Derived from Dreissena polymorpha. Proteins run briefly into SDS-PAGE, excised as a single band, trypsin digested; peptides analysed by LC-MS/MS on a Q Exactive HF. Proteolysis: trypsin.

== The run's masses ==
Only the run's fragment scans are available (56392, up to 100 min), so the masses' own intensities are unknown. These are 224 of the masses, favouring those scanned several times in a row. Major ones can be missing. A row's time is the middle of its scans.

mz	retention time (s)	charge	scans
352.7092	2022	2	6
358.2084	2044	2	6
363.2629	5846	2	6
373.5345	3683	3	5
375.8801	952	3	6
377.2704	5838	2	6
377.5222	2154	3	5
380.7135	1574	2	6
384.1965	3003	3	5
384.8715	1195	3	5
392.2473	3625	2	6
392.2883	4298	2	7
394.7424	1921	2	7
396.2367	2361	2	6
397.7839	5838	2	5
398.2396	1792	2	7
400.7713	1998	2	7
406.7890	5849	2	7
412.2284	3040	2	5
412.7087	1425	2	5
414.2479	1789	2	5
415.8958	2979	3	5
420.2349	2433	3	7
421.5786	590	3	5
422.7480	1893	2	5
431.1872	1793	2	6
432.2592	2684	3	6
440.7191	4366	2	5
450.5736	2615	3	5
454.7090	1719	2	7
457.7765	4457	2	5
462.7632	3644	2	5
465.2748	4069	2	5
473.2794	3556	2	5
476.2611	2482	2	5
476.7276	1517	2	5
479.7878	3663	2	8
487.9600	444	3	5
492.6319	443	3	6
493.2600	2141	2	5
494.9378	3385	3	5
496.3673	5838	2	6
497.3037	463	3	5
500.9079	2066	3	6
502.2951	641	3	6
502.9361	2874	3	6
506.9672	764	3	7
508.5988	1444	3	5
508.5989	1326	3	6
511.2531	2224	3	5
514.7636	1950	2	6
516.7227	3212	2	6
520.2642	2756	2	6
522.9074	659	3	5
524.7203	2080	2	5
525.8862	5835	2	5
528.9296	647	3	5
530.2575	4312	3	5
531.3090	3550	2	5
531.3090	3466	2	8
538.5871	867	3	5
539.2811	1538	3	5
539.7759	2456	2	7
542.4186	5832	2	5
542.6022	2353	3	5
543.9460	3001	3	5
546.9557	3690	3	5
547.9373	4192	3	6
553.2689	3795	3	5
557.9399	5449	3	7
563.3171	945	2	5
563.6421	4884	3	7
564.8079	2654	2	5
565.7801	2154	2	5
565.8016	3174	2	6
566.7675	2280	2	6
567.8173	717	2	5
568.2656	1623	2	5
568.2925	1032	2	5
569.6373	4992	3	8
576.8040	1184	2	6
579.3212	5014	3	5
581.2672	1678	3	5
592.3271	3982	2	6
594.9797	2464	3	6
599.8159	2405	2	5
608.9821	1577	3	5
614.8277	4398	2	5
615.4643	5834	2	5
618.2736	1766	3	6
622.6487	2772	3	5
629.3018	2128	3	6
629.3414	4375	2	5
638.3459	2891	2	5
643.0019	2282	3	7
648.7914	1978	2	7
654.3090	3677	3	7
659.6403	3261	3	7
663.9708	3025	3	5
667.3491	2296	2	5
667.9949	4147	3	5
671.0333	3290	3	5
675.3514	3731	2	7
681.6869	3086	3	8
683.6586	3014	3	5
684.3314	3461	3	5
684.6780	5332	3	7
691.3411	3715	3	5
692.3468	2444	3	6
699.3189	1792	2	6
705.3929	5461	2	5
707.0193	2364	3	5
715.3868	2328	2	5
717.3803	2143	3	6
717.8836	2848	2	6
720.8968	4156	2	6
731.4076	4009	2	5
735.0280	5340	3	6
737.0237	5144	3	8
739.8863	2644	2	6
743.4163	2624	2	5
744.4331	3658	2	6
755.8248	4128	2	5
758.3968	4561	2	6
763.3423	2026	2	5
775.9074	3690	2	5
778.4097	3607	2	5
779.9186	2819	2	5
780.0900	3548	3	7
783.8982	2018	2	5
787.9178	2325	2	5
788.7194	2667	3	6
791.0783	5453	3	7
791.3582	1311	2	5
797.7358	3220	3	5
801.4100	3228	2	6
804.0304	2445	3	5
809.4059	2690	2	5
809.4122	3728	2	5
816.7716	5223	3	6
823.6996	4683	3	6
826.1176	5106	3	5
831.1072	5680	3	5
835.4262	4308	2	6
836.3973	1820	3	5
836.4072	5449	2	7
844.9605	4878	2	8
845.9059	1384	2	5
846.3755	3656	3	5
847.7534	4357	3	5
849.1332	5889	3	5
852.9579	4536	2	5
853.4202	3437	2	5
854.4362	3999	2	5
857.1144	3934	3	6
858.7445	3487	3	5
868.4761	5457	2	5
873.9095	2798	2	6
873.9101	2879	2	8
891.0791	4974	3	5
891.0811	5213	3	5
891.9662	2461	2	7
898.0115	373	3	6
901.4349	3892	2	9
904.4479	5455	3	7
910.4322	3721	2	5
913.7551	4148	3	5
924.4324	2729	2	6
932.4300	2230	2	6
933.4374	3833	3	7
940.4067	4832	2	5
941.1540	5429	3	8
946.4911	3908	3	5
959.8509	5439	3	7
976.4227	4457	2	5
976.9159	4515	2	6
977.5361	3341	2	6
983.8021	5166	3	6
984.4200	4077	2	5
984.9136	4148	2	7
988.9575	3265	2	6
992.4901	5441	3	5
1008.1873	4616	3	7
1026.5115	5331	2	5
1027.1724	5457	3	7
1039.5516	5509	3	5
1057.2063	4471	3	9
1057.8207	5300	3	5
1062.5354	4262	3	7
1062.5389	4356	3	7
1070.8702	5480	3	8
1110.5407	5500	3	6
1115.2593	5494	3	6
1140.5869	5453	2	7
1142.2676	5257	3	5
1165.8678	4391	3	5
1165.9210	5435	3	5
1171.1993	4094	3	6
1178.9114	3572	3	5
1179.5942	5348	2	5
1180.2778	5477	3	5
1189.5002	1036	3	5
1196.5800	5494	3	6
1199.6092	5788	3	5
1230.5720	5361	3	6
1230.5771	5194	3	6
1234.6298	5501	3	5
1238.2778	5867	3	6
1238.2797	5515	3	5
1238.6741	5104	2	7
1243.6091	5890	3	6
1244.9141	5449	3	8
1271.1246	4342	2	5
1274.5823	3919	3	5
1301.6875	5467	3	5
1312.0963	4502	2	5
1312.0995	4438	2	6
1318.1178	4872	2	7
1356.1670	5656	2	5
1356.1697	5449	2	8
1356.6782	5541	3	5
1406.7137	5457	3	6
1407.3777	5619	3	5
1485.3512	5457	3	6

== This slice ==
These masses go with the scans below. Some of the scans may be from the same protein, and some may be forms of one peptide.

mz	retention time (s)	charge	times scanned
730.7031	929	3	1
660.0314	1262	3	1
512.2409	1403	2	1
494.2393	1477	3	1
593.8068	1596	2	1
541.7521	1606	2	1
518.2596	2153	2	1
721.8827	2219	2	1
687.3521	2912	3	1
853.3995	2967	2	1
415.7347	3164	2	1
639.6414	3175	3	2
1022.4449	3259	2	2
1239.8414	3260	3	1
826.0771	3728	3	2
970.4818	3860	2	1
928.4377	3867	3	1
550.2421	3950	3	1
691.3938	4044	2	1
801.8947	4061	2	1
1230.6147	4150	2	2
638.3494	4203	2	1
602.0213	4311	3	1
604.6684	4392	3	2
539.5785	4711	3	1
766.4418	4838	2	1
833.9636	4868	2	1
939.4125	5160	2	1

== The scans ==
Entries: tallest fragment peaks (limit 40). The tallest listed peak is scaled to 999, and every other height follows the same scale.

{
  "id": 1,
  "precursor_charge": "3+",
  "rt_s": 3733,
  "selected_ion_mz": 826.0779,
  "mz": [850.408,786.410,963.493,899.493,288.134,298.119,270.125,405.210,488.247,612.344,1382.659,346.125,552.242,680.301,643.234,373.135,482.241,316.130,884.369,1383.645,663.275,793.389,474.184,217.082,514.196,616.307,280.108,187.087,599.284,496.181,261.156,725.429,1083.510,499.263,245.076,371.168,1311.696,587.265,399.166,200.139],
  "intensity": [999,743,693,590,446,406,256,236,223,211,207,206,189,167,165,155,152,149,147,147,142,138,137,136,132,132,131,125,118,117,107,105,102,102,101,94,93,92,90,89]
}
Best hit: EWTDEQLKAGQNIIGLQM(+15.99)GSNK
Match confidence: 0.90
Source protein: Transgelin (DPMN_050046, A0A9D4CG07)
Peak assignments: int. KA at 200.139, int. TD at 217.082, int. DE at 245.076, y2 at 261.156, a2 at 288.134, b2-H2O at 298.119, b2 at 316.130, int. TDE at 346.125, int. AGQN at 371.168, int. DEQ at 373.135, b3-H2O at 399.166, y4 at 405.210, int. TDEQ at 474.184, y5-CH4SO at 488.247, b4-H2O at 514.196, y5 at 552.242, y6-CH4SO at 616.307, b5-H2O at 643.234, y6-NH3 at 663.275, y6 at 680.301, y8-CH4SO at 786.410, y7 at 793.389, y8 at 850.408, y17-H2O²⁺ at 899.493, y9 at 963.493, b9-H2O at 1083.510, y13-CH4SO at 1311.696

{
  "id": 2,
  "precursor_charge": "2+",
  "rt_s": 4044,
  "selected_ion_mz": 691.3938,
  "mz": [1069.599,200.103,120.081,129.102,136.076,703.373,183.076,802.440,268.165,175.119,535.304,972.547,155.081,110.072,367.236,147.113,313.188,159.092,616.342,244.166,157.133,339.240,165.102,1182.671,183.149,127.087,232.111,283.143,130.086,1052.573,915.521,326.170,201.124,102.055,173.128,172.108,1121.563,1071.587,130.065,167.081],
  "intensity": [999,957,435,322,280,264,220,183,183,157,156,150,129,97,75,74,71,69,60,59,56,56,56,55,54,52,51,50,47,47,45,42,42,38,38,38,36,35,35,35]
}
Best hit: AQIPGLVSALQER
Match confidence: 0.99
Source protein: Tyrosine-protein phosphatase non-receptor type 13 (DPMN_181598, A0A9D4I5G4)
Peak assignments: imm(E) at 102.055, int. PG-CO at 127.087, int. PG at 155.081, a2 at 172.108, y1 at 175.119, b2-NH3 at 183.076, b2 at 200.103, int. IPG at 268.165, b3 at 313.188, int. PGLV at 367.236, y10²⁺ at 535.304, y5 at 616.342, y6 at 703.373, y7 at 802.440, y8 at 915.521, y9 at 972.547, y10-NH3 at 1052.573, y10 at 1069.599

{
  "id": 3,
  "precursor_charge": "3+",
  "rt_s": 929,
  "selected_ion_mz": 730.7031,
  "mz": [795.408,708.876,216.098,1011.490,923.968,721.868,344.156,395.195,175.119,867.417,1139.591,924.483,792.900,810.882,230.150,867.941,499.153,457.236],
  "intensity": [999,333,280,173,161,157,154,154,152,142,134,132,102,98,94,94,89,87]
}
Best hit: TNQLIEQSHKTDPEEHKR
Match confidence: 0.90
Source protein: Nucleoprotein TPR/MLP1-2 domain-containing protein (DPMN_082895, A0A9D4BAK3)
Peak assignments: y1 at 175.119, b2 at 216.098, int. KT at 230.150, b3 at 344.156, b4 at 457.236, y6 at 795.408, y13²⁺ at 810.882, y14²⁺ at 867.417, y15²⁺ at 923.968, y8 at 1011.490, y9 at 1139.591

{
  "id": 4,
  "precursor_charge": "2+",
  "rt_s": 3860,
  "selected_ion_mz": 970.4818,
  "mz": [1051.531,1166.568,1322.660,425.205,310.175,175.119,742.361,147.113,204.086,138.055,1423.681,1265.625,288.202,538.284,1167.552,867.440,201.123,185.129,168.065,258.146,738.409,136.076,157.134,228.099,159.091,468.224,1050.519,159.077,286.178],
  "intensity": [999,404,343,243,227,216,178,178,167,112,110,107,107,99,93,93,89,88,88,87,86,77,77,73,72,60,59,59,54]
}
Best hit: LATGSSTGVDPSESLLDYK
Match confidence: 0.99
Source protein: Nucleoprotein TPR/MLP1-2 domain-containing protein (DPMN_082895, A0A9D4BAK3)
Peak assignments: imm(Y) at 136.076, y1 at 147.113, a2 at 157.134, int. TG at 159.077, b2 at 185.129, int. SL at 201.123, int. TGV at 258.146, b3 at 286.178, y2 at 310.175, y3 at 425.205, y4 at 538.284, y6 at 738.409, y7 at 867.440, y9 at 1051.531, y10 at 1166.568, y11 at 1265.625, y12 at 1322.660, y13 at 1423.681

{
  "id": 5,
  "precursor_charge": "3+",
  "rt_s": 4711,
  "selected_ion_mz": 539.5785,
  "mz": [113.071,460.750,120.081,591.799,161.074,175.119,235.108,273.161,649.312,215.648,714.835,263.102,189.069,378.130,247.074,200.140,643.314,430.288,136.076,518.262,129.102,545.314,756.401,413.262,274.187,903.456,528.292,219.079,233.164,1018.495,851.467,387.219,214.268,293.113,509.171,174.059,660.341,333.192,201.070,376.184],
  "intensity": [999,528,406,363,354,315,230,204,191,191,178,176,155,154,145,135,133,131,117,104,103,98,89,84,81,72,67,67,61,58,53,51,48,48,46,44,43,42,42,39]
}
Best hit: GMMDFDFLDDVRR
Match confidence: 0.99
Source protein: Signal peptidase complex catalytic subunit SEC11 (DPMN_089316, A0A9D4QXB6)
Peak assignments: imm(F) at 120.081, a2 at 161.074, y1 at 175.119, b2 at 189.069, y3²⁺ at 215.648, int. MD-CO at 219.079, int. DF-CO at 235.108, int. MD at 247.074, int. DF at 263.102, y4²⁺ at 273.161, int. DFL at 376.184, int. DFD at 378.130, y6²⁺ at 387.219, y3-NH3 at 413.262, y3 at 430.288, y7²⁺ at 460.750, int. MDFD at 509.171, y8²⁺ at 518.262, y4-NH3 at 528.292, y4 at 545.314, y9²⁺ at 591.799, y5-NH3 at 643.314, y10²⁺ at 649.312, y5 at 660.341, y11²⁺ at 714.835, y6-NH3 at 756.401, y8-NH3 at 1018.495

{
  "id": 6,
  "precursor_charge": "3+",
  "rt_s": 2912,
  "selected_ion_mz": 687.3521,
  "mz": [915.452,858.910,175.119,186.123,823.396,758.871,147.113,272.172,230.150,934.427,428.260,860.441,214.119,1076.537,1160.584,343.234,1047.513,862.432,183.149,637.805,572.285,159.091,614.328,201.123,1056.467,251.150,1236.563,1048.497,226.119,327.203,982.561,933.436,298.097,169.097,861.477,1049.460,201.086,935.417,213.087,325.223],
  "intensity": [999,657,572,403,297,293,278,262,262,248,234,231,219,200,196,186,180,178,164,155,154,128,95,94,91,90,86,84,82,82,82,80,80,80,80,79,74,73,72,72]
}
Best hit: TKLAELENELQESNERR as its M+1 isotope
Match confidence: 0.90
Source protein: Nucleoprotein TPR/MLP1-2 domain-containing protein (DPMN_082895, A0A9D4BAK3)
Peak assignments: y1 at 175.119, int. AE at 201.086, b2 at 230.150, b3-H2O at 325.223, b3 at 343.234, y10²⁺ at 637.805, y12²⁺ at 758.871, y13²⁺ at 823.396, y14²⁺ at 858.910, y15²⁺ at 915.452

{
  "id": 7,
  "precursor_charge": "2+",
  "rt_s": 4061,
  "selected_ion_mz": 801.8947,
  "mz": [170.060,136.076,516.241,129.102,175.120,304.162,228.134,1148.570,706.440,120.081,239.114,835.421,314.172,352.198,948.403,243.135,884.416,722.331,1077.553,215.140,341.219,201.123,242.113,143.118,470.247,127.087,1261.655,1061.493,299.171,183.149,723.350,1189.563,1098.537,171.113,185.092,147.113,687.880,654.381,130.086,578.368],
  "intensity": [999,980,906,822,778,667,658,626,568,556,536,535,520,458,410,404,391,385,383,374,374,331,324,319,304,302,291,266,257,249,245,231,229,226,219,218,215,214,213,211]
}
Best hit: ELAVQLGM(+15.99)LDPDER as its M+1 isotope
Match confidence: 0.98
Source protein: Thioredoxin domain-containing protein (DPMN_148507, A0A9D4F9Z3)
Peak assignments: y1 at 175.120, a2 at 215.140, b2 at 243.135, int. AVQ at 299.171, y2 at 304.162, b3 at 314.172, int. VQL at 341.219, y4 at 516.241, b6 at 654.381, y8-CH4SO at 884.416, y8 at 948.403, y9 at 1061.493, y10 at 1189.563

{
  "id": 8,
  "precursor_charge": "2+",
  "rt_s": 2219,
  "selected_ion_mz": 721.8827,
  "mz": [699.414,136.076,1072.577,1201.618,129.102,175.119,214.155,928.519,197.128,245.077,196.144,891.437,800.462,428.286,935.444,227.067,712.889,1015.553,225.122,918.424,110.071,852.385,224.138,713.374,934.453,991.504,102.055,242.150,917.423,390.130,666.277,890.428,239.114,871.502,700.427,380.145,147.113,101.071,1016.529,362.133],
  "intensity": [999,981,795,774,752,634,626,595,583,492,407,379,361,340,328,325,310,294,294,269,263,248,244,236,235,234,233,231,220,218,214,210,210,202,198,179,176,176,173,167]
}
Best hit: QLEGSGATPVQVTR
Match confidence: 0.99
Source protein: Nucleoprotein TPR/MLP1-2 domain-containing protein (DPMN_082895, A0A9D4BAK3)
Peak assignments: a1 at 101.071, imm(E) at 102.055, y1 at 175.119, int. PV at 197.128, a2 at 214.155, b2-H2O at 224.138, b2-NH3 at 225.122, b2 at 242.150, y6 at 699.414, prec-NH3²⁺ at 713.374, y7 at 800.462, y8 at 871.502, y9 at 928.519, y10 at 1015.553, y11 at 1072.577, y12 at 1201.618

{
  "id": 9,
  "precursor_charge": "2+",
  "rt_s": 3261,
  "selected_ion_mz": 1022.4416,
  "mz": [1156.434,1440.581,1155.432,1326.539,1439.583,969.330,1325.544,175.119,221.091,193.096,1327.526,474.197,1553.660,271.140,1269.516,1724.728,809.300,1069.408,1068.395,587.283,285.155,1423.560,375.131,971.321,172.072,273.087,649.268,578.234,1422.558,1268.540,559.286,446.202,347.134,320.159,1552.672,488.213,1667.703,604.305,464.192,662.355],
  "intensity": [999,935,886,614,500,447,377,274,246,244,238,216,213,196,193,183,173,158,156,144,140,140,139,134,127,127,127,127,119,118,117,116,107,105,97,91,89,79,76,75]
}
Best hit: GYVGNIN(+0.98)GISVC(+57.02)C(+57.02)ANC(+57.02)ER
Match confidence: 0.90
Source protein: Uncharacterized protein (DPMN_076850, A0A9D4BMS3)
Peak assignments: int. GN at 172.072, y1 at 175.119, a2 at 193.096, b2 at 221.091, int. VGN at 271.140, int. GNI at 285.155, b3 at 320.159, y3 at 464.192, b5-NH3 at 474.197, y4 at 578.234, b6-NH3 at 587.283, b6 at 604.305, y5 at 649.268, y6 at 809.300, y7 at 969.330, y8 at 1068.395, y9 at 1155.432, y9 isotope at 1156.434, y10 at 1268.540, y11 at 1325.544, y12-H2O at 1422.558, y12-NH3 at 1423.560, y12 at 1440.581, y13 at 1553.660, y14 at 1667.703, y15 at 1724.728

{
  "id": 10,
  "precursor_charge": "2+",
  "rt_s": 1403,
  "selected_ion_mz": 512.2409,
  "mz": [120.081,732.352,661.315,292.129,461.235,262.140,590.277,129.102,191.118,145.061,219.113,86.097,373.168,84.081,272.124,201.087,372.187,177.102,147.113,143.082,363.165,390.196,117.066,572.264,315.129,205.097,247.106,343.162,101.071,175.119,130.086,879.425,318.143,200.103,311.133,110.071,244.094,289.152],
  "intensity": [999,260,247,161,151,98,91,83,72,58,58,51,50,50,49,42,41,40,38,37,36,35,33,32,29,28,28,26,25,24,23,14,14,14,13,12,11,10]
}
Best hit: SGFAAEAQDK
Match confidence: 0.99
Source protein: Transgelin (DPMN_050046, A0A9D4CG07)
Peak assignments: imm(K-NH3) at 84.081, imm(Q) at 101.071, a2 at 117.066, imm(F) at 120.081, y1-H2O at 129.102, y1-NH3 at 130.086, int. AA at 143.082, b2 at 145.061, y1 at 147.113, int. GF-CO at 177.102, int. FA-CO at 191.118, int. AQ at 200.103, int. AE at 201.087, int. GF at 205.097, int. FA at 219.113, int. QD at 244.094, y2 at 262.140, int. AAE at 272.124, b3 at 292.129, int. AQD at 315.129, int. AAEA at 343.162, b4 at 363.165, y3-H2O at 372.187, y3-NH3 at 373.168, y3 at 390.196, y4 at 461.235, y5-H2O at 572.264, y5 at 590.277, y6 at 661.315, y7 at 732.352, y8 at 879.425

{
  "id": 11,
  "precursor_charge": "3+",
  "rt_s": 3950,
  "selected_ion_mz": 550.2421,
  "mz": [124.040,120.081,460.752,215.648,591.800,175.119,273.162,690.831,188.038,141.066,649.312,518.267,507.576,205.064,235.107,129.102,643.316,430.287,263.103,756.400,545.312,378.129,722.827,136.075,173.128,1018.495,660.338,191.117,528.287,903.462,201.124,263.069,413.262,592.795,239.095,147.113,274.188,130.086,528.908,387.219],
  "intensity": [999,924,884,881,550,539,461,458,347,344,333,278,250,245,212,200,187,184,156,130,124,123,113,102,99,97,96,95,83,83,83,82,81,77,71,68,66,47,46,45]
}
Compared with scan 5, the neutral mass is about 31.99 Da heavier. Recurring here: that scan's y4, y4²⁺, y5, y6²⁺, y7²⁺, y8²⁺, y9²⁺ and y10²⁺.
Best hit: GM(+15.99)M(+15.99)DFDFLDDVRR
Match confidence: 0.99
Source protein: Signal peptidase complex catalytic subunit SEC11 (DPMN_089316, A0A9D4QXB6)
Peak assignments: imm(F) at 120.081, b2-CH4SO at 141.066, y1 at 175.119, b2 at 205.064, y3²⁺ at 215.648, int. DF-CO at 235.107, int. M(+15.99)D at 263.069, int. DF at 263.103, y4²⁺ at 273.162, int. DFD at 378.129, y6²⁺ at 387.219, y3-NH3 at 413.262, y3 at 430.287, y7²⁺ at 460.752, y8²⁺ at 518.267, y4-NH3 at 528.287, prec-CH4SO³⁺ at 528.908, y4 at 545.312, y9²⁺ at 591.800, y5-NH3 at 643.316, y10²⁺ at 649.312, y5 at 660.338, y11-CH4SO²⁺ at 690.831, y11²⁺ at 722.827, y6-NH3 at 756.400, y7-NH3 at 903.462, y8-NH3 at 1018.495

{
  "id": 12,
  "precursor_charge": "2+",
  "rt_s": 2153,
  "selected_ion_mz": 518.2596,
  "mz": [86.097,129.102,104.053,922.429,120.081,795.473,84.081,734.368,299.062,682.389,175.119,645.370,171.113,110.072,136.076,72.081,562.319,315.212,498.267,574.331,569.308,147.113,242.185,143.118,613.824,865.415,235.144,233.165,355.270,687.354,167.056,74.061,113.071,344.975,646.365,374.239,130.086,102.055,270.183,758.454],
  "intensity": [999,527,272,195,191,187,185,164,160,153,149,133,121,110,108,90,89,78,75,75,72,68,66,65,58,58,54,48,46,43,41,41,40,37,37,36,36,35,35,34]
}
Best hit: IGMGDTSNLK
Match confidence: 0.99
Source protein: Uncharacterized protein (DPMN_108715, A0A9D4K9F4)
Peak assignments: imm(T) at 74.061, imm(K-NH3) at 84.081, imm(L/I) at 86.097, imm(M) at 104.053, y1-H2O at 129.102, y1-NH3 at 130.086, a2 at 143.118, y1 at 147.113, b2 at 171.113, y2-H2O at 242.185, y3 at 374.239, y5 at 562.319, y7 at 734.368, y8 at 865.415, y9 at 922.429

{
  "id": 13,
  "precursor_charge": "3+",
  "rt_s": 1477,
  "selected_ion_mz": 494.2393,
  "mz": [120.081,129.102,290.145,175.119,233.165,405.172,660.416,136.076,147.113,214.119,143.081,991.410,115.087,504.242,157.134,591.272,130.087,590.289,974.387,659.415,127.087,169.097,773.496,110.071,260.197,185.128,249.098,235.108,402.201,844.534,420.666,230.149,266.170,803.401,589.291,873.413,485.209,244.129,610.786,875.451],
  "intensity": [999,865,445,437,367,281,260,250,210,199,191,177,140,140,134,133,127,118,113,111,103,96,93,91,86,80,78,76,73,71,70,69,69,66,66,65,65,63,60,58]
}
Best hit: FLTKGDNNSVDDR
Match confidence: 0.99
Source protein: Signal peptidase complex catalytic subunit SEC11 (DPMN_089316, A0A9D4QXB6)
Peak assignments: imm(F) at 120.081, y1 at 175.119, int. TK at 230.149, a2 at 233.165, y2 at 290.145, int. TKGD at 402.201, y3 at 405.172, y4 at 504.242, y5 at 591.272, y11²⁺ at 610.786, b8-NH3 at 873.413, y9-NH3 at 974.387, y9 at 991.410

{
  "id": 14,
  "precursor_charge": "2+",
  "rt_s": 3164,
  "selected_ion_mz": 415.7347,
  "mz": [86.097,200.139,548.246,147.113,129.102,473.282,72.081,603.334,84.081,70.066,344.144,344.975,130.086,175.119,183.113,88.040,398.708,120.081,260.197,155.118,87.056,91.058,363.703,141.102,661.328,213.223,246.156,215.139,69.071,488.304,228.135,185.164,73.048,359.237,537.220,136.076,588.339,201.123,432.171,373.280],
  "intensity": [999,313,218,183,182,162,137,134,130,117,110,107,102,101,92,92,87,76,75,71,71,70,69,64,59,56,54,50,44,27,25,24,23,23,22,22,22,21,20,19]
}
Best hit: NIDDLIK
Match confidence: 0.98
Source protein: Uncharacterized protein (DPMN_108715, A0A9D4K9F4)
Peak assignments: imm(K-NH3) at 84.081, imm(L/I) at 86.097, a1 at 87.056, imm(D) at 88.040, y1-H2O at 129.102, y1-NH3 at 130.086, y1 at 147.113, a2 at 200.139, b2 at 228.135, y2 at 260.197, int. IDD at 344.144, y3 at 373.280, y4 at 488.304, y5 at 603.334
Another precursor seems to contribute: FREDLINIAR/3 at m/z 416.23, with y1 at 175.119, y2 at 246.156, y3 at 359.237, y4 at 473.282, b4 at 548.246, b5 at 661.328

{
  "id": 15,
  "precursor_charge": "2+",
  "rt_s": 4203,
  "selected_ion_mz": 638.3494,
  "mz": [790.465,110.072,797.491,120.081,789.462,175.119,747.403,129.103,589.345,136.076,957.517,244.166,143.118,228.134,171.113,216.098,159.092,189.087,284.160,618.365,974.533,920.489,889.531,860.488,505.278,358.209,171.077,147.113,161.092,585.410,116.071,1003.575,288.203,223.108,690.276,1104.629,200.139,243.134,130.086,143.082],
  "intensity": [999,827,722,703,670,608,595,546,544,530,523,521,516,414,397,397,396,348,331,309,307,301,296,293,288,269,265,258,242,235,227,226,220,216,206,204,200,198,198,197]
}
Best hit: STLNIEIFNPK
Match confidence: 0.99
Source protein: Uncharacterized protein (DPMN_108715, A0A9D4K9F4)
Peak assignments: imm(F) at 120.081, y1-H2O at 129.103, y1-NH3 at 130.086, y1 at 147.113, a2 at 161.092, b2-H2O at 171.077, b2 at 189.087, y2 at 244.166, b3-H2O at 284.160, y3 at 358.209, y4 at 505.278, y5 at 618.365, y6 at 747.403, y7 at 860.488, y8 at 974.533

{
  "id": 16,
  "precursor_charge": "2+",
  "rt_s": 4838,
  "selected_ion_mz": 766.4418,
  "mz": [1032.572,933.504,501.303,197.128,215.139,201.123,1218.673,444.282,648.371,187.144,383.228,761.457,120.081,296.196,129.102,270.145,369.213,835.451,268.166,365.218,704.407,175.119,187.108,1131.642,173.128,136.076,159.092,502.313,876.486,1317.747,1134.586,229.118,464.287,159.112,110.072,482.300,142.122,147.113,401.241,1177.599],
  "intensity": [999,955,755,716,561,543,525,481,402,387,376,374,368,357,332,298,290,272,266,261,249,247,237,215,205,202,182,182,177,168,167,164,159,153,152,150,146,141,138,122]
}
Best hit: ITVSVVGDLFGPSLK
Match confidence: 0.99
Source protein: Uncharacterized protein (DPMN_108715, A0A9D4K9F4)
Peak assignments: imm(F) at 120.081, y1-H2O at 129.102, y1 at 147.113, int. VS-CO at 159.112, int. TV-CO at 173.128, int. VS at 187.108, a2 at 187.144, b2-H2O at 197.128, int. TV at 201.123, b2 at 215.139, int. DL at 229.118, b3-H2O at 296.196, b4-H2O at 383.228, b4 at 401.241, y4 at 444.282, b5-H2O at 482.300, y5 at 501.303, y6 at 648.371, y7 at 761.457, y8 at 876.486, y9 at 933.504, y10 at 1032.572, y11 at 1131.642, y12 at 1218.673, y13 at 1317.747

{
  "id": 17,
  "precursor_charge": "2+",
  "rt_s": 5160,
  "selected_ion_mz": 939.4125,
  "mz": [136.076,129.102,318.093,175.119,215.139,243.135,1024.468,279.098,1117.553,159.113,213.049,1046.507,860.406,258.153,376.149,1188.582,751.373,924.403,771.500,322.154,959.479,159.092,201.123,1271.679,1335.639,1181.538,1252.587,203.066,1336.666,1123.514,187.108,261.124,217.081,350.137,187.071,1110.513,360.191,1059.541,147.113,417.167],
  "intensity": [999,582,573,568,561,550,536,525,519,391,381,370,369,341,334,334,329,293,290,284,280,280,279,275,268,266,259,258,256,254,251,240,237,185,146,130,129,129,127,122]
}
Best hit: YDAEFAASVMAWVDM(+15.99)R
Match confidence: 0.90
Lower-ranked matches: YDAEFAASVM(+15.99)AWVDMR 0.05
Source protein: Transgelin (DPMN_050046, A0A9D4CG07)
Peak assignments, assuming the first: imm(Y) at 136.076, imm(W) at 159.092, y1 at 175.119, b2 at 279.098, y2 at 322.154, b3 at 350.137, y7-CH4SO at 860.406, y7 at 924.403, y8-CH4SO at 959.479, y9-CH4SO at 1046.507, y9 at 1110.513, y10-CH4SO at 1117.553, y10 at 1181.538, y11-CH4SO at 1188.582, y11 at 1252.587

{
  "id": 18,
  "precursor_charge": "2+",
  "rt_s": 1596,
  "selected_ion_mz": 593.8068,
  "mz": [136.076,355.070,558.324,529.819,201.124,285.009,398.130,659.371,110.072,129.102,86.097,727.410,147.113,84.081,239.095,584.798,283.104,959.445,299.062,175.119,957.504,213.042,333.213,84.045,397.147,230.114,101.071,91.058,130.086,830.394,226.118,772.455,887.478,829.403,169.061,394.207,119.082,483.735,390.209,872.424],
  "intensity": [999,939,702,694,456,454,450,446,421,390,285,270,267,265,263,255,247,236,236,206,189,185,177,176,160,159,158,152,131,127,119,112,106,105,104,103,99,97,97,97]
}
Best hit: QGNDITPQSVK
Match confidence: 0.99
Source protein: Uncharacterized protein (DPMN_108715, A0A9D4K9F4)
Peak assignments: imm(Q-NH3) at 84.045, imm(K-NH3) at 84.081, imm(L/I) at 86.097, a1 at 101.071, y1-H2O at 129.102, y1-NH3 at 130.086, y1 at 147.113, b2-NH3 at 169.061, b3-NH3 at 283.104, y3 at 333.213, b4-H2O at 397.147, b4-NH3 at 398.130, y5 at 558.324, prec-H2O²⁺ at 584.798, y6 at 659.371, y7 at 772.455, y8 at 887.478

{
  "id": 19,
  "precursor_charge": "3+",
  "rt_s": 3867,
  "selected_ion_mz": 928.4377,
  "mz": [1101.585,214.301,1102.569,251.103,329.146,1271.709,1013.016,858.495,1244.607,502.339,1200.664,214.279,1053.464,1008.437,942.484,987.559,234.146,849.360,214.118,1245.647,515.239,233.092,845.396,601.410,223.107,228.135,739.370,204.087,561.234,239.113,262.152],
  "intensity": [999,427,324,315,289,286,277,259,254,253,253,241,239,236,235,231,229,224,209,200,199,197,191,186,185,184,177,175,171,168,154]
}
Best hit: YSVNDVC(+57.02)TDAEEQAVNEAADVNIKK as its M+1 isotope
Match confidence: 0.85
Lower-ranked matches: other 0.15
Source protein: Tyrosine-protein phosphatase non-receptor type 13 (DPMN_181598, A0A9D4I5G4)
Peak assignments: int. VN at 214.118, a2 at 223.107, int. NI at 228.135, b2-H2O at 233.092, b2 at 251.103, int. VND at 329.146, y4 at 502.339, b5-H2O at 561.234, y5 at 601.410, y8 at 858.495, y9 at 987.559, y10 at 1101.585, y11 at 1200.664, y12 at 1271.709

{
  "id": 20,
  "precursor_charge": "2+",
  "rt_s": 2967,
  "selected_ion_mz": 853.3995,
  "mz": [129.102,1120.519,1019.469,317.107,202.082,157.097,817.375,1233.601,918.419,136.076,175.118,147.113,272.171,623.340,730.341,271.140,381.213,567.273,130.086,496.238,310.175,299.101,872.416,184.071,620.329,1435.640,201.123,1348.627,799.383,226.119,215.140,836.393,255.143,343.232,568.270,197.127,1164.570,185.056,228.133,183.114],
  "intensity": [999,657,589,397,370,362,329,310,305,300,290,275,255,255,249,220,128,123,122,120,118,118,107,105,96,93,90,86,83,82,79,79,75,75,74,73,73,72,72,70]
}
Best hit: GVNSDLTTTSYADAYK
Match confidence: 0.99
Source protein: ABC transporter domain-containing protein (DPMN_120405, A0A9D4GN83)
Peak assignments: a2 at 129.102, y1-NH3 at 130.086, imm(Y) at 136.076, y1 at 147.113, b2 at 157.097, int. NS-H2O at 184.071, int. LT-H2O at 197.127, int. NS at 202.082, int. LT at 215.140, b3 at 271.140, int. NSD-H2O at 299.101, y2 at 310.175, int. NSD at 317.107, y3 at 381.213, y4 at 496.238, y5 at 567.273, b6-H2O at 568.270, y6 at 730.341, y7 at 817.375, y8 at 918.419, y9 at 1019.469, y10 at 1120.519, y11 at 1233.601, y12 at 1348.627

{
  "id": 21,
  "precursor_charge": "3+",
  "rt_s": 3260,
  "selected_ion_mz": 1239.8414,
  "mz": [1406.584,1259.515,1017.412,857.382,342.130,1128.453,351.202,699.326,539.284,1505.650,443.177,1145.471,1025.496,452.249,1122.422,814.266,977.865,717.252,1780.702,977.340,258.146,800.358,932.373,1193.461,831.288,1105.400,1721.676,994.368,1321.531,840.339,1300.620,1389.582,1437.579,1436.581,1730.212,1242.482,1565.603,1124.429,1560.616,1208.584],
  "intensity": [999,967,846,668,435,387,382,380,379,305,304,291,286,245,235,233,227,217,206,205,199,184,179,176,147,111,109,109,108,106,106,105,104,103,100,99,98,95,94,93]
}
Best hit: unassigned

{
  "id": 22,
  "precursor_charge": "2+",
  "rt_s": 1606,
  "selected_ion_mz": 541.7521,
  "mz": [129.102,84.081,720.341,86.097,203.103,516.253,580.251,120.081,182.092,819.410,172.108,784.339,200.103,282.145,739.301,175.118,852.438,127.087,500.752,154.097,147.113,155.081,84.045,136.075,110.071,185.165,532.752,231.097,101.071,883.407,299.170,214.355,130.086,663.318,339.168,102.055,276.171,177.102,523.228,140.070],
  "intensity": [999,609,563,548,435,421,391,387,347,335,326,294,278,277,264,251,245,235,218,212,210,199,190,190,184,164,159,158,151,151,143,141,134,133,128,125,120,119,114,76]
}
Best hit: QAVGFGGGM(+15.99)SR
Match confidence: 0.90
Source protein: Uncharacterized protein (DPMN_108715, A0A9D4K9F4)
Peak assignments: imm(Q-NH3) at 84.045, a1 at 101.071, imm(F) at 120.081, a2 at 172.108, y1 at 175.118, b2-H2O at 182.092, b2 at 200.103, b3-NH3 at 282.145, b3 at 299.170, b4-NH3 at 339.168, y6-CH4SO at 516.253, y5 at 523.228, prec-H2O²⁺ at 532.752, y6 at 580.251, y7-CH4SO at 663.318, y8-CH4SO at 720.341, y8 at 784.339, y9-CH4SO at 819.410, y9 at 883.407

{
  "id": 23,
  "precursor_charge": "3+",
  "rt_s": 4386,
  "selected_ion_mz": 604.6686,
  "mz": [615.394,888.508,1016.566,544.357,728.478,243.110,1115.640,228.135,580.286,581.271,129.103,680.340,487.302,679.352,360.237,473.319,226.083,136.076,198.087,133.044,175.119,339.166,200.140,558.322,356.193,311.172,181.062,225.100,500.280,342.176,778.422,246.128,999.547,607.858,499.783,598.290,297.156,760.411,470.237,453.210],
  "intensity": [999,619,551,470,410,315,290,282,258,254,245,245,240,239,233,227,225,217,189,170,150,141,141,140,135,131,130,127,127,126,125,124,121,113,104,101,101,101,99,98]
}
Best hit: QNLNQVVQC(+57.02)IAALGRK
Match confidence: 0.99
Source protein: Transgelin (DPMN_050046, A0A9D4CG07)
Peak assignments: y1-H2O at 129.103, imm(C(cam)) at 133.044, int. NL-CO at 200.140, b2-H2O at 225.100, b2-NH3 at 226.083, int. NL at 228.135, b2 at 243.110, b3-NH3 at 339.166, int. NLN at 342.176, b3 at 356.193, y3 at 360.237, b4-NH3 at 453.210, b4 at 470.237, y4 at 473.319, y9-NH3²⁺ at 500.280, y5 at 544.357, y10²⁺ at 558.322, b5-H2O at 580.286, b5-NH3 at 581.271, b5 at 598.290, y11²⁺ at 607.858, y6 at 615.394, b6-H2O at 679.352, b6-NH3 at 680.340, y7 at 728.478, b7-H2O at 778.422, y8 at 888.508, y9-NH3 at 999.547, y9 at 1016.566, y10 at 1115.640

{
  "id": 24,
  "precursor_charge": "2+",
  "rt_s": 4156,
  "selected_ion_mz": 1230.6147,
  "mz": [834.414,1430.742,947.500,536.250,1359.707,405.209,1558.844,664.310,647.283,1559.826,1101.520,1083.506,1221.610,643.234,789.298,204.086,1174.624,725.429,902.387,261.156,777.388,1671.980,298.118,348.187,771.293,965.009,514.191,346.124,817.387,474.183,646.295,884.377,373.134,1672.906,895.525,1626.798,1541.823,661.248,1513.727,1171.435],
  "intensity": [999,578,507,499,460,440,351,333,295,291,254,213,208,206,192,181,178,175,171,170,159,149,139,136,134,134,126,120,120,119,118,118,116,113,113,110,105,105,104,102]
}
Relative to scan 1, this peptide measures about 16.00 Da lighter. The peaks in common include scan 1's y2 and y4. Moved by the same mass: that scan's y5 to 536.250, y6 to 664.310, y7 to 777.388, y8 to 834.414, y9 to 947.500.
Best hit: EWTDEQLKAGQNIIGLQMGSNK
Match confidence: 0.99
Source protein: Transgelin (DPMN_050046, A0A9D4CG07)
Peak assignments: y2 at 261.156, b2-H2O at 298.118, int. TDE at 346.124, y3 at 348.187, int. DEQ at 373.134, y4 at 405.209, int. TDEQ at 474.183, b4-H2O at 514.191, y5 at 536.250, b5-H2O at 643.234, y6-H2O at 646.295, y6-NH3 at 647.283, b5 at 661.248, y6 at 664.310, b6-H2O at 771.293, y7 at 777.388, b6 at 789.298, y8-NH3 at 817.387, y8 at 834.414, b7-H2O at 884.377, b7 at 902.387, y9 at 947.500, y18²⁺ at 965.009, b9-H2O at 1083.506, b9 at 1101.520, y11 at 1174.624, prec-H2O²⁺ at 1221.610, y13 at 1359.707, y14 at 1430.742, b13 at 1513.727, y15-NH3 at 1541.823, y15 at 1558.844, b14 at 1626.798

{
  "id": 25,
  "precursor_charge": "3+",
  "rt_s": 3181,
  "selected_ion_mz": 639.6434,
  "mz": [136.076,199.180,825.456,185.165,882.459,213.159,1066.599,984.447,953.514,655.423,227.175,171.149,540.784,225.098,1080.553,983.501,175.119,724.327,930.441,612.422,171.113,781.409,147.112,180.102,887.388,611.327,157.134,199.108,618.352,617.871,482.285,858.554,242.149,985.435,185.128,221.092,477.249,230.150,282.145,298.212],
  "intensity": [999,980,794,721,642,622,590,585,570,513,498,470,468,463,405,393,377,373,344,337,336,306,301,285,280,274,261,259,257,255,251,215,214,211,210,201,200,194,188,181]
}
Best hit: LIALSC(+57.02)DDVTSHQGWSK
Match confidence: 0.90
Source protein: Thioredoxin domain-containing protein (DPMN_148507, A0A9D4F9Z3)
Peak assignments: y1 at 147.112, a2 at 199.180, b2 at 227.175, b3 at 298.212, y4 at 477.249, y8 at 930.441
Another precursor seems to contribute: VILQTLEGHLR/2 at m/z 639.88, with y1 at 175.119, b2 at 213.159, y4 at 482.285, y5 at 611.327, y7 at 825.456, y8 at 953.514, y9 at 1066.599

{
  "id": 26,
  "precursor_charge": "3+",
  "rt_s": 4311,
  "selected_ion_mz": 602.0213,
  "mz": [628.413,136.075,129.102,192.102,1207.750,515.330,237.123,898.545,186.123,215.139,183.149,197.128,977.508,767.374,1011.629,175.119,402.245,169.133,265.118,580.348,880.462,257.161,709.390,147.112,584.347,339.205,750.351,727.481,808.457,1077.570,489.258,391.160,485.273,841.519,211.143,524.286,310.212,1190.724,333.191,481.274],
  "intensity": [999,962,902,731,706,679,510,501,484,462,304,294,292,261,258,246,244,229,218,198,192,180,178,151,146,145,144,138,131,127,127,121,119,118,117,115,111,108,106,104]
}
Best hit: YTFGKPVIGNVLLQVR
Match confidence: 0.99
Source protein: Uncharacterized protein (DPMN_108715, A0A9D4K9F4)
Peak assignments: imm(Y) at 136.075, int. PV-CO at 169.133, y1 at 175.119, int. GK at 186.123, int. PV at 197.128, a2 at 237.123, y2-NH3 at 257.161, b2 at 265.118, int. PVI at 310.212, int. FGK at 333.191, y3 at 402.245, int. PVIGN at 481.274, y4 at 515.330, int. PVIGNV at 580.348, y5 at 628.413, y6 at 727.481, y7 at 841.519, y8 at 898.545, y9 at 1011.629, b10 at 1077.570, y11-NH3 at 1190.724, y11 at 1207.750

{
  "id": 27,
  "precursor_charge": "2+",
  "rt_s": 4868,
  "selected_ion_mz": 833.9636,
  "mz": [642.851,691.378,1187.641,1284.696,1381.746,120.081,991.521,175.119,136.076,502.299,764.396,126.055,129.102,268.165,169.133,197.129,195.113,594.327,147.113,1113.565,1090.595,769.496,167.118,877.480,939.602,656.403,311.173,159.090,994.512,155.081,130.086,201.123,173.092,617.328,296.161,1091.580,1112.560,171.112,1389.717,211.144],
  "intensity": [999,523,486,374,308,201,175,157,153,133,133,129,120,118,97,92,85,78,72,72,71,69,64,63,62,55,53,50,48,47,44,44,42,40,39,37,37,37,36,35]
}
Best hit: ATIPPPVNIFDEVVR
Match confidence: 0.99
Source protein: Uncharacterized protein (DPMN_108715, A0A9D4K9F4)
Peak assignments: imm(F) at 120.081, b2-H2O at 155.081, int. PP-CO at 167.118, int. PV-CO at 169.133, b2 at 173.092, y1 at 175.119, int. PP at 195.113, int. PV at 197.129, int. IP at 211.144, b3-H2O at 268.165, int. PVN at 311.173, y4 at 502.299, y10²⁺ at 594.327, y5 at 617.328, y11²⁺ at 642.851, y12²⁺ at 691.378, y6 at 764.396, y7 at 877.480, y8 at 991.521, y9 at 1090.595, y10 at 1187.641, y11 at 1284.696, y12 at 1381.746

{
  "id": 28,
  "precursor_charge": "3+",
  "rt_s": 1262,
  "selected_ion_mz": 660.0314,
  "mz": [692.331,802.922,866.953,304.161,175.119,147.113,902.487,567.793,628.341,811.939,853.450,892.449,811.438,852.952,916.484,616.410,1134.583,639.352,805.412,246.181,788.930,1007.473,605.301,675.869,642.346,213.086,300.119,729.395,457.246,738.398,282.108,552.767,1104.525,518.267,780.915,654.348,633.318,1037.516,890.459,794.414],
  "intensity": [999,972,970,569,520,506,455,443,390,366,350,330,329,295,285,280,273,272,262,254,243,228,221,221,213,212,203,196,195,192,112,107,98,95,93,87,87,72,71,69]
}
Best hit: VKERDERPPVAPTEQVK
Match confidence: 0.99
Source protein: Uncharacterized protein (DPMN_108715, A0A9D4K9F4)
Peak assignments: y1 at 147.113, y2 at 246.181, b7²⁺ at 457.246, b5 at 628.341, b11²⁺ at 639.352, prec-NH3³⁺ at 654.348, y12²⁺ at 675.869, b13-H2O²⁺ at 729.395, b13²⁺ at 738.398, b14-NH3²⁺ at 794.414, b14²⁺ at 802.922, y14²⁺ at 811.438, y14²⁺ isotope at 811.939, b15²⁺ at 866.953, b16²⁺ at 916.484

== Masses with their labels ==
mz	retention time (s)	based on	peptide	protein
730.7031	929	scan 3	TNQLIEQSHKTDPEEHKR	Nucleoprotein TPR/MLP1-2 domain-containing protein (A0A9D4BAK3)
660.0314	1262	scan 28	VKERDERPPVAPTEQVK	Uncharacterized protein (A0A9D4K9F4)
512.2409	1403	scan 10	SGFAAEAQDK	Transgelin (A0A9D4CG07)
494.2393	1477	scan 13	FLTKGDNNSVDDR	Signal peptidase complex catalytic subunit SEC11 (A0A9D4QXB6)
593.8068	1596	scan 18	QGNDITPQSVK	Uncharacterized protein (A0A9D4K9F4)
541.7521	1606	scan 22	QAVGFGGGM(+15.99)SR	Uncharacterized protein (A0A9D4K9F4)
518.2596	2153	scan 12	IGMGDTSNLK	Uncharacterized protein (A0A9D4K9F4)
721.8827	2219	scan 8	QLEGSGATPVQVTR	Nucleoprotein TPR/MLP1-2 domain-containing protein (A0A9D4BAK3)
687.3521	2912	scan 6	TKLAELENELQESNERR as its M+1 isotope	Nucleoprotein TPR/MLP1-2 domain-containing protein (A0A9D4BAK3)
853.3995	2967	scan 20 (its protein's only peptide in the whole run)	GVNSDLTTTSYADAYK	ABC transporter domain-containing protein (A0A9D4GN83) (rests on one peptide)
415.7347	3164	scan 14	NIDDLIK	Uncharacterized protein (A0A9D4K9F4)
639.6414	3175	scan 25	LIALSC(+57.02)DDVTSHQGWSK	Thioredoxin domain-containing protein (A0A9D4F9Z3)
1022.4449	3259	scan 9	GYVGNIN(+0.98)GISVC(+57.02)C(+57.02)ANC(+57.02)ER	Uncharacterized protein (A0A9D4BMS3)
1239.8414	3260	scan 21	no label	-
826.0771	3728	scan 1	EWTDEQLKAGQNIIGLQM(+15.99)GSNK	Transgelin (A0A9D4CG07)
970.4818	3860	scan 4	LATGSSTGVDPSESLLDYK	Nucleoprotein TPR/MLP1-2 domain-containing protein (A0A9D4BAK3)
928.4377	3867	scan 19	YSVNDVC(+57.02)TDAEEQAVNEAADVNIKK as its M+1 isotope	Tyrosine-protein phosphatase non-receptor type 13 (A0A9D4I5G4)
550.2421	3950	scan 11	GM(+15.99)M(+15.99)DFDFLDDVRR	Signal peptidase complex catalytic subunit SEC11 (A0A9D4QXB6)
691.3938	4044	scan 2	AQIPGLVSALQER	Tyrosine-protein phosphatase non-receptor type 13 (A0A9D4I5G4)
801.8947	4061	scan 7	ELAVQLGM(+15.99)LDPDER as its M+1 isotope	Thioredoxin domain-containing protein (A0A9D4F9Z3)
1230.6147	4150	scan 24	EWTDEQLKAGQNIIGLQMGSNK	Transgelin (A0A9D4CG07)
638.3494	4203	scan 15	STLNIEIFNPK	Uncharacterized protein (A0A9D4K9F4)
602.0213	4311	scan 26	YTFGKPVIGNVLLQVR	Uncharacterized protein (A0A9D4K9F4)
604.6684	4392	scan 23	QNLNQVVQC(+57.02)IAALGRK	Transgelin (A0A9D4CG07)
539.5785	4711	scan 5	GMMDFDFLDDVRR	Signal peptidase complex catalytic subunit SEC11 (A0A9D4QXB6)
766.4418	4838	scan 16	ITVSVVGDLFGPSLK	Uncharacterized protein (A0A9D4K9F4)
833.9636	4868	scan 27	ATIPPPVNIFDEVVR	Uncharacterized protein (A0A9D4K9F4)
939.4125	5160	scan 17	YDAEFAASVMAWVDM(+15.99)R (site uncertain)	Transgelin (A0A9D4CG07)

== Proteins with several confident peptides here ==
- Scans 1, 10, 17, 23 and 24: 4 peptides of Transgelin (DPMN_050046, A0A9D4CG07). These scans cover residues 8-17, 22-37, 119-134 and 154-175 of its 192 residues.
- Scans 2 and 19: 2 peptides of Tyrosine-protein phosphatase non-receptor type 13 (DPMN_181598, A0A9D4I5G4). These scans cover residues 894-918 and 1692-1704 of its 1974 residues.
- Scans 3, 4, 6 and 8: 4 peptides of Nucleoprotein TPR/MLP1-2 domain-containing protein (DPMN_082895, A0A9D4BAK3). These scans cover residues 290-308, 408-424, 721-738 and 1096-1109 of its 1800 residues.
- Scans 5, 11 and 13: 2 peptides of Signal peptidase complex catalytic subunit SEC11 (DPMN_089316, A0A9D4QXB6). These scans cover residues 2-14 and 113-125 of its 181 residues.
- Scans 7 and 25: 2 peptides of Thioredoxin domain-containing protein (DPMN_148507, A0A9D4F9Z3). These scans cover residues 72-88 and 110-123 of its 227 residues.
- Scans 12, 14, 15, 16, 18, 22, 26, 27 and 28: 9 peptides of Uncharacterized protein (DPMN_108715, A0A9D4K9F4). These scans cover residues 197-207, 293-308, 405-421, 514-523, 647-657, 718-728, 905-919 and 966-987 of its 1146 residues.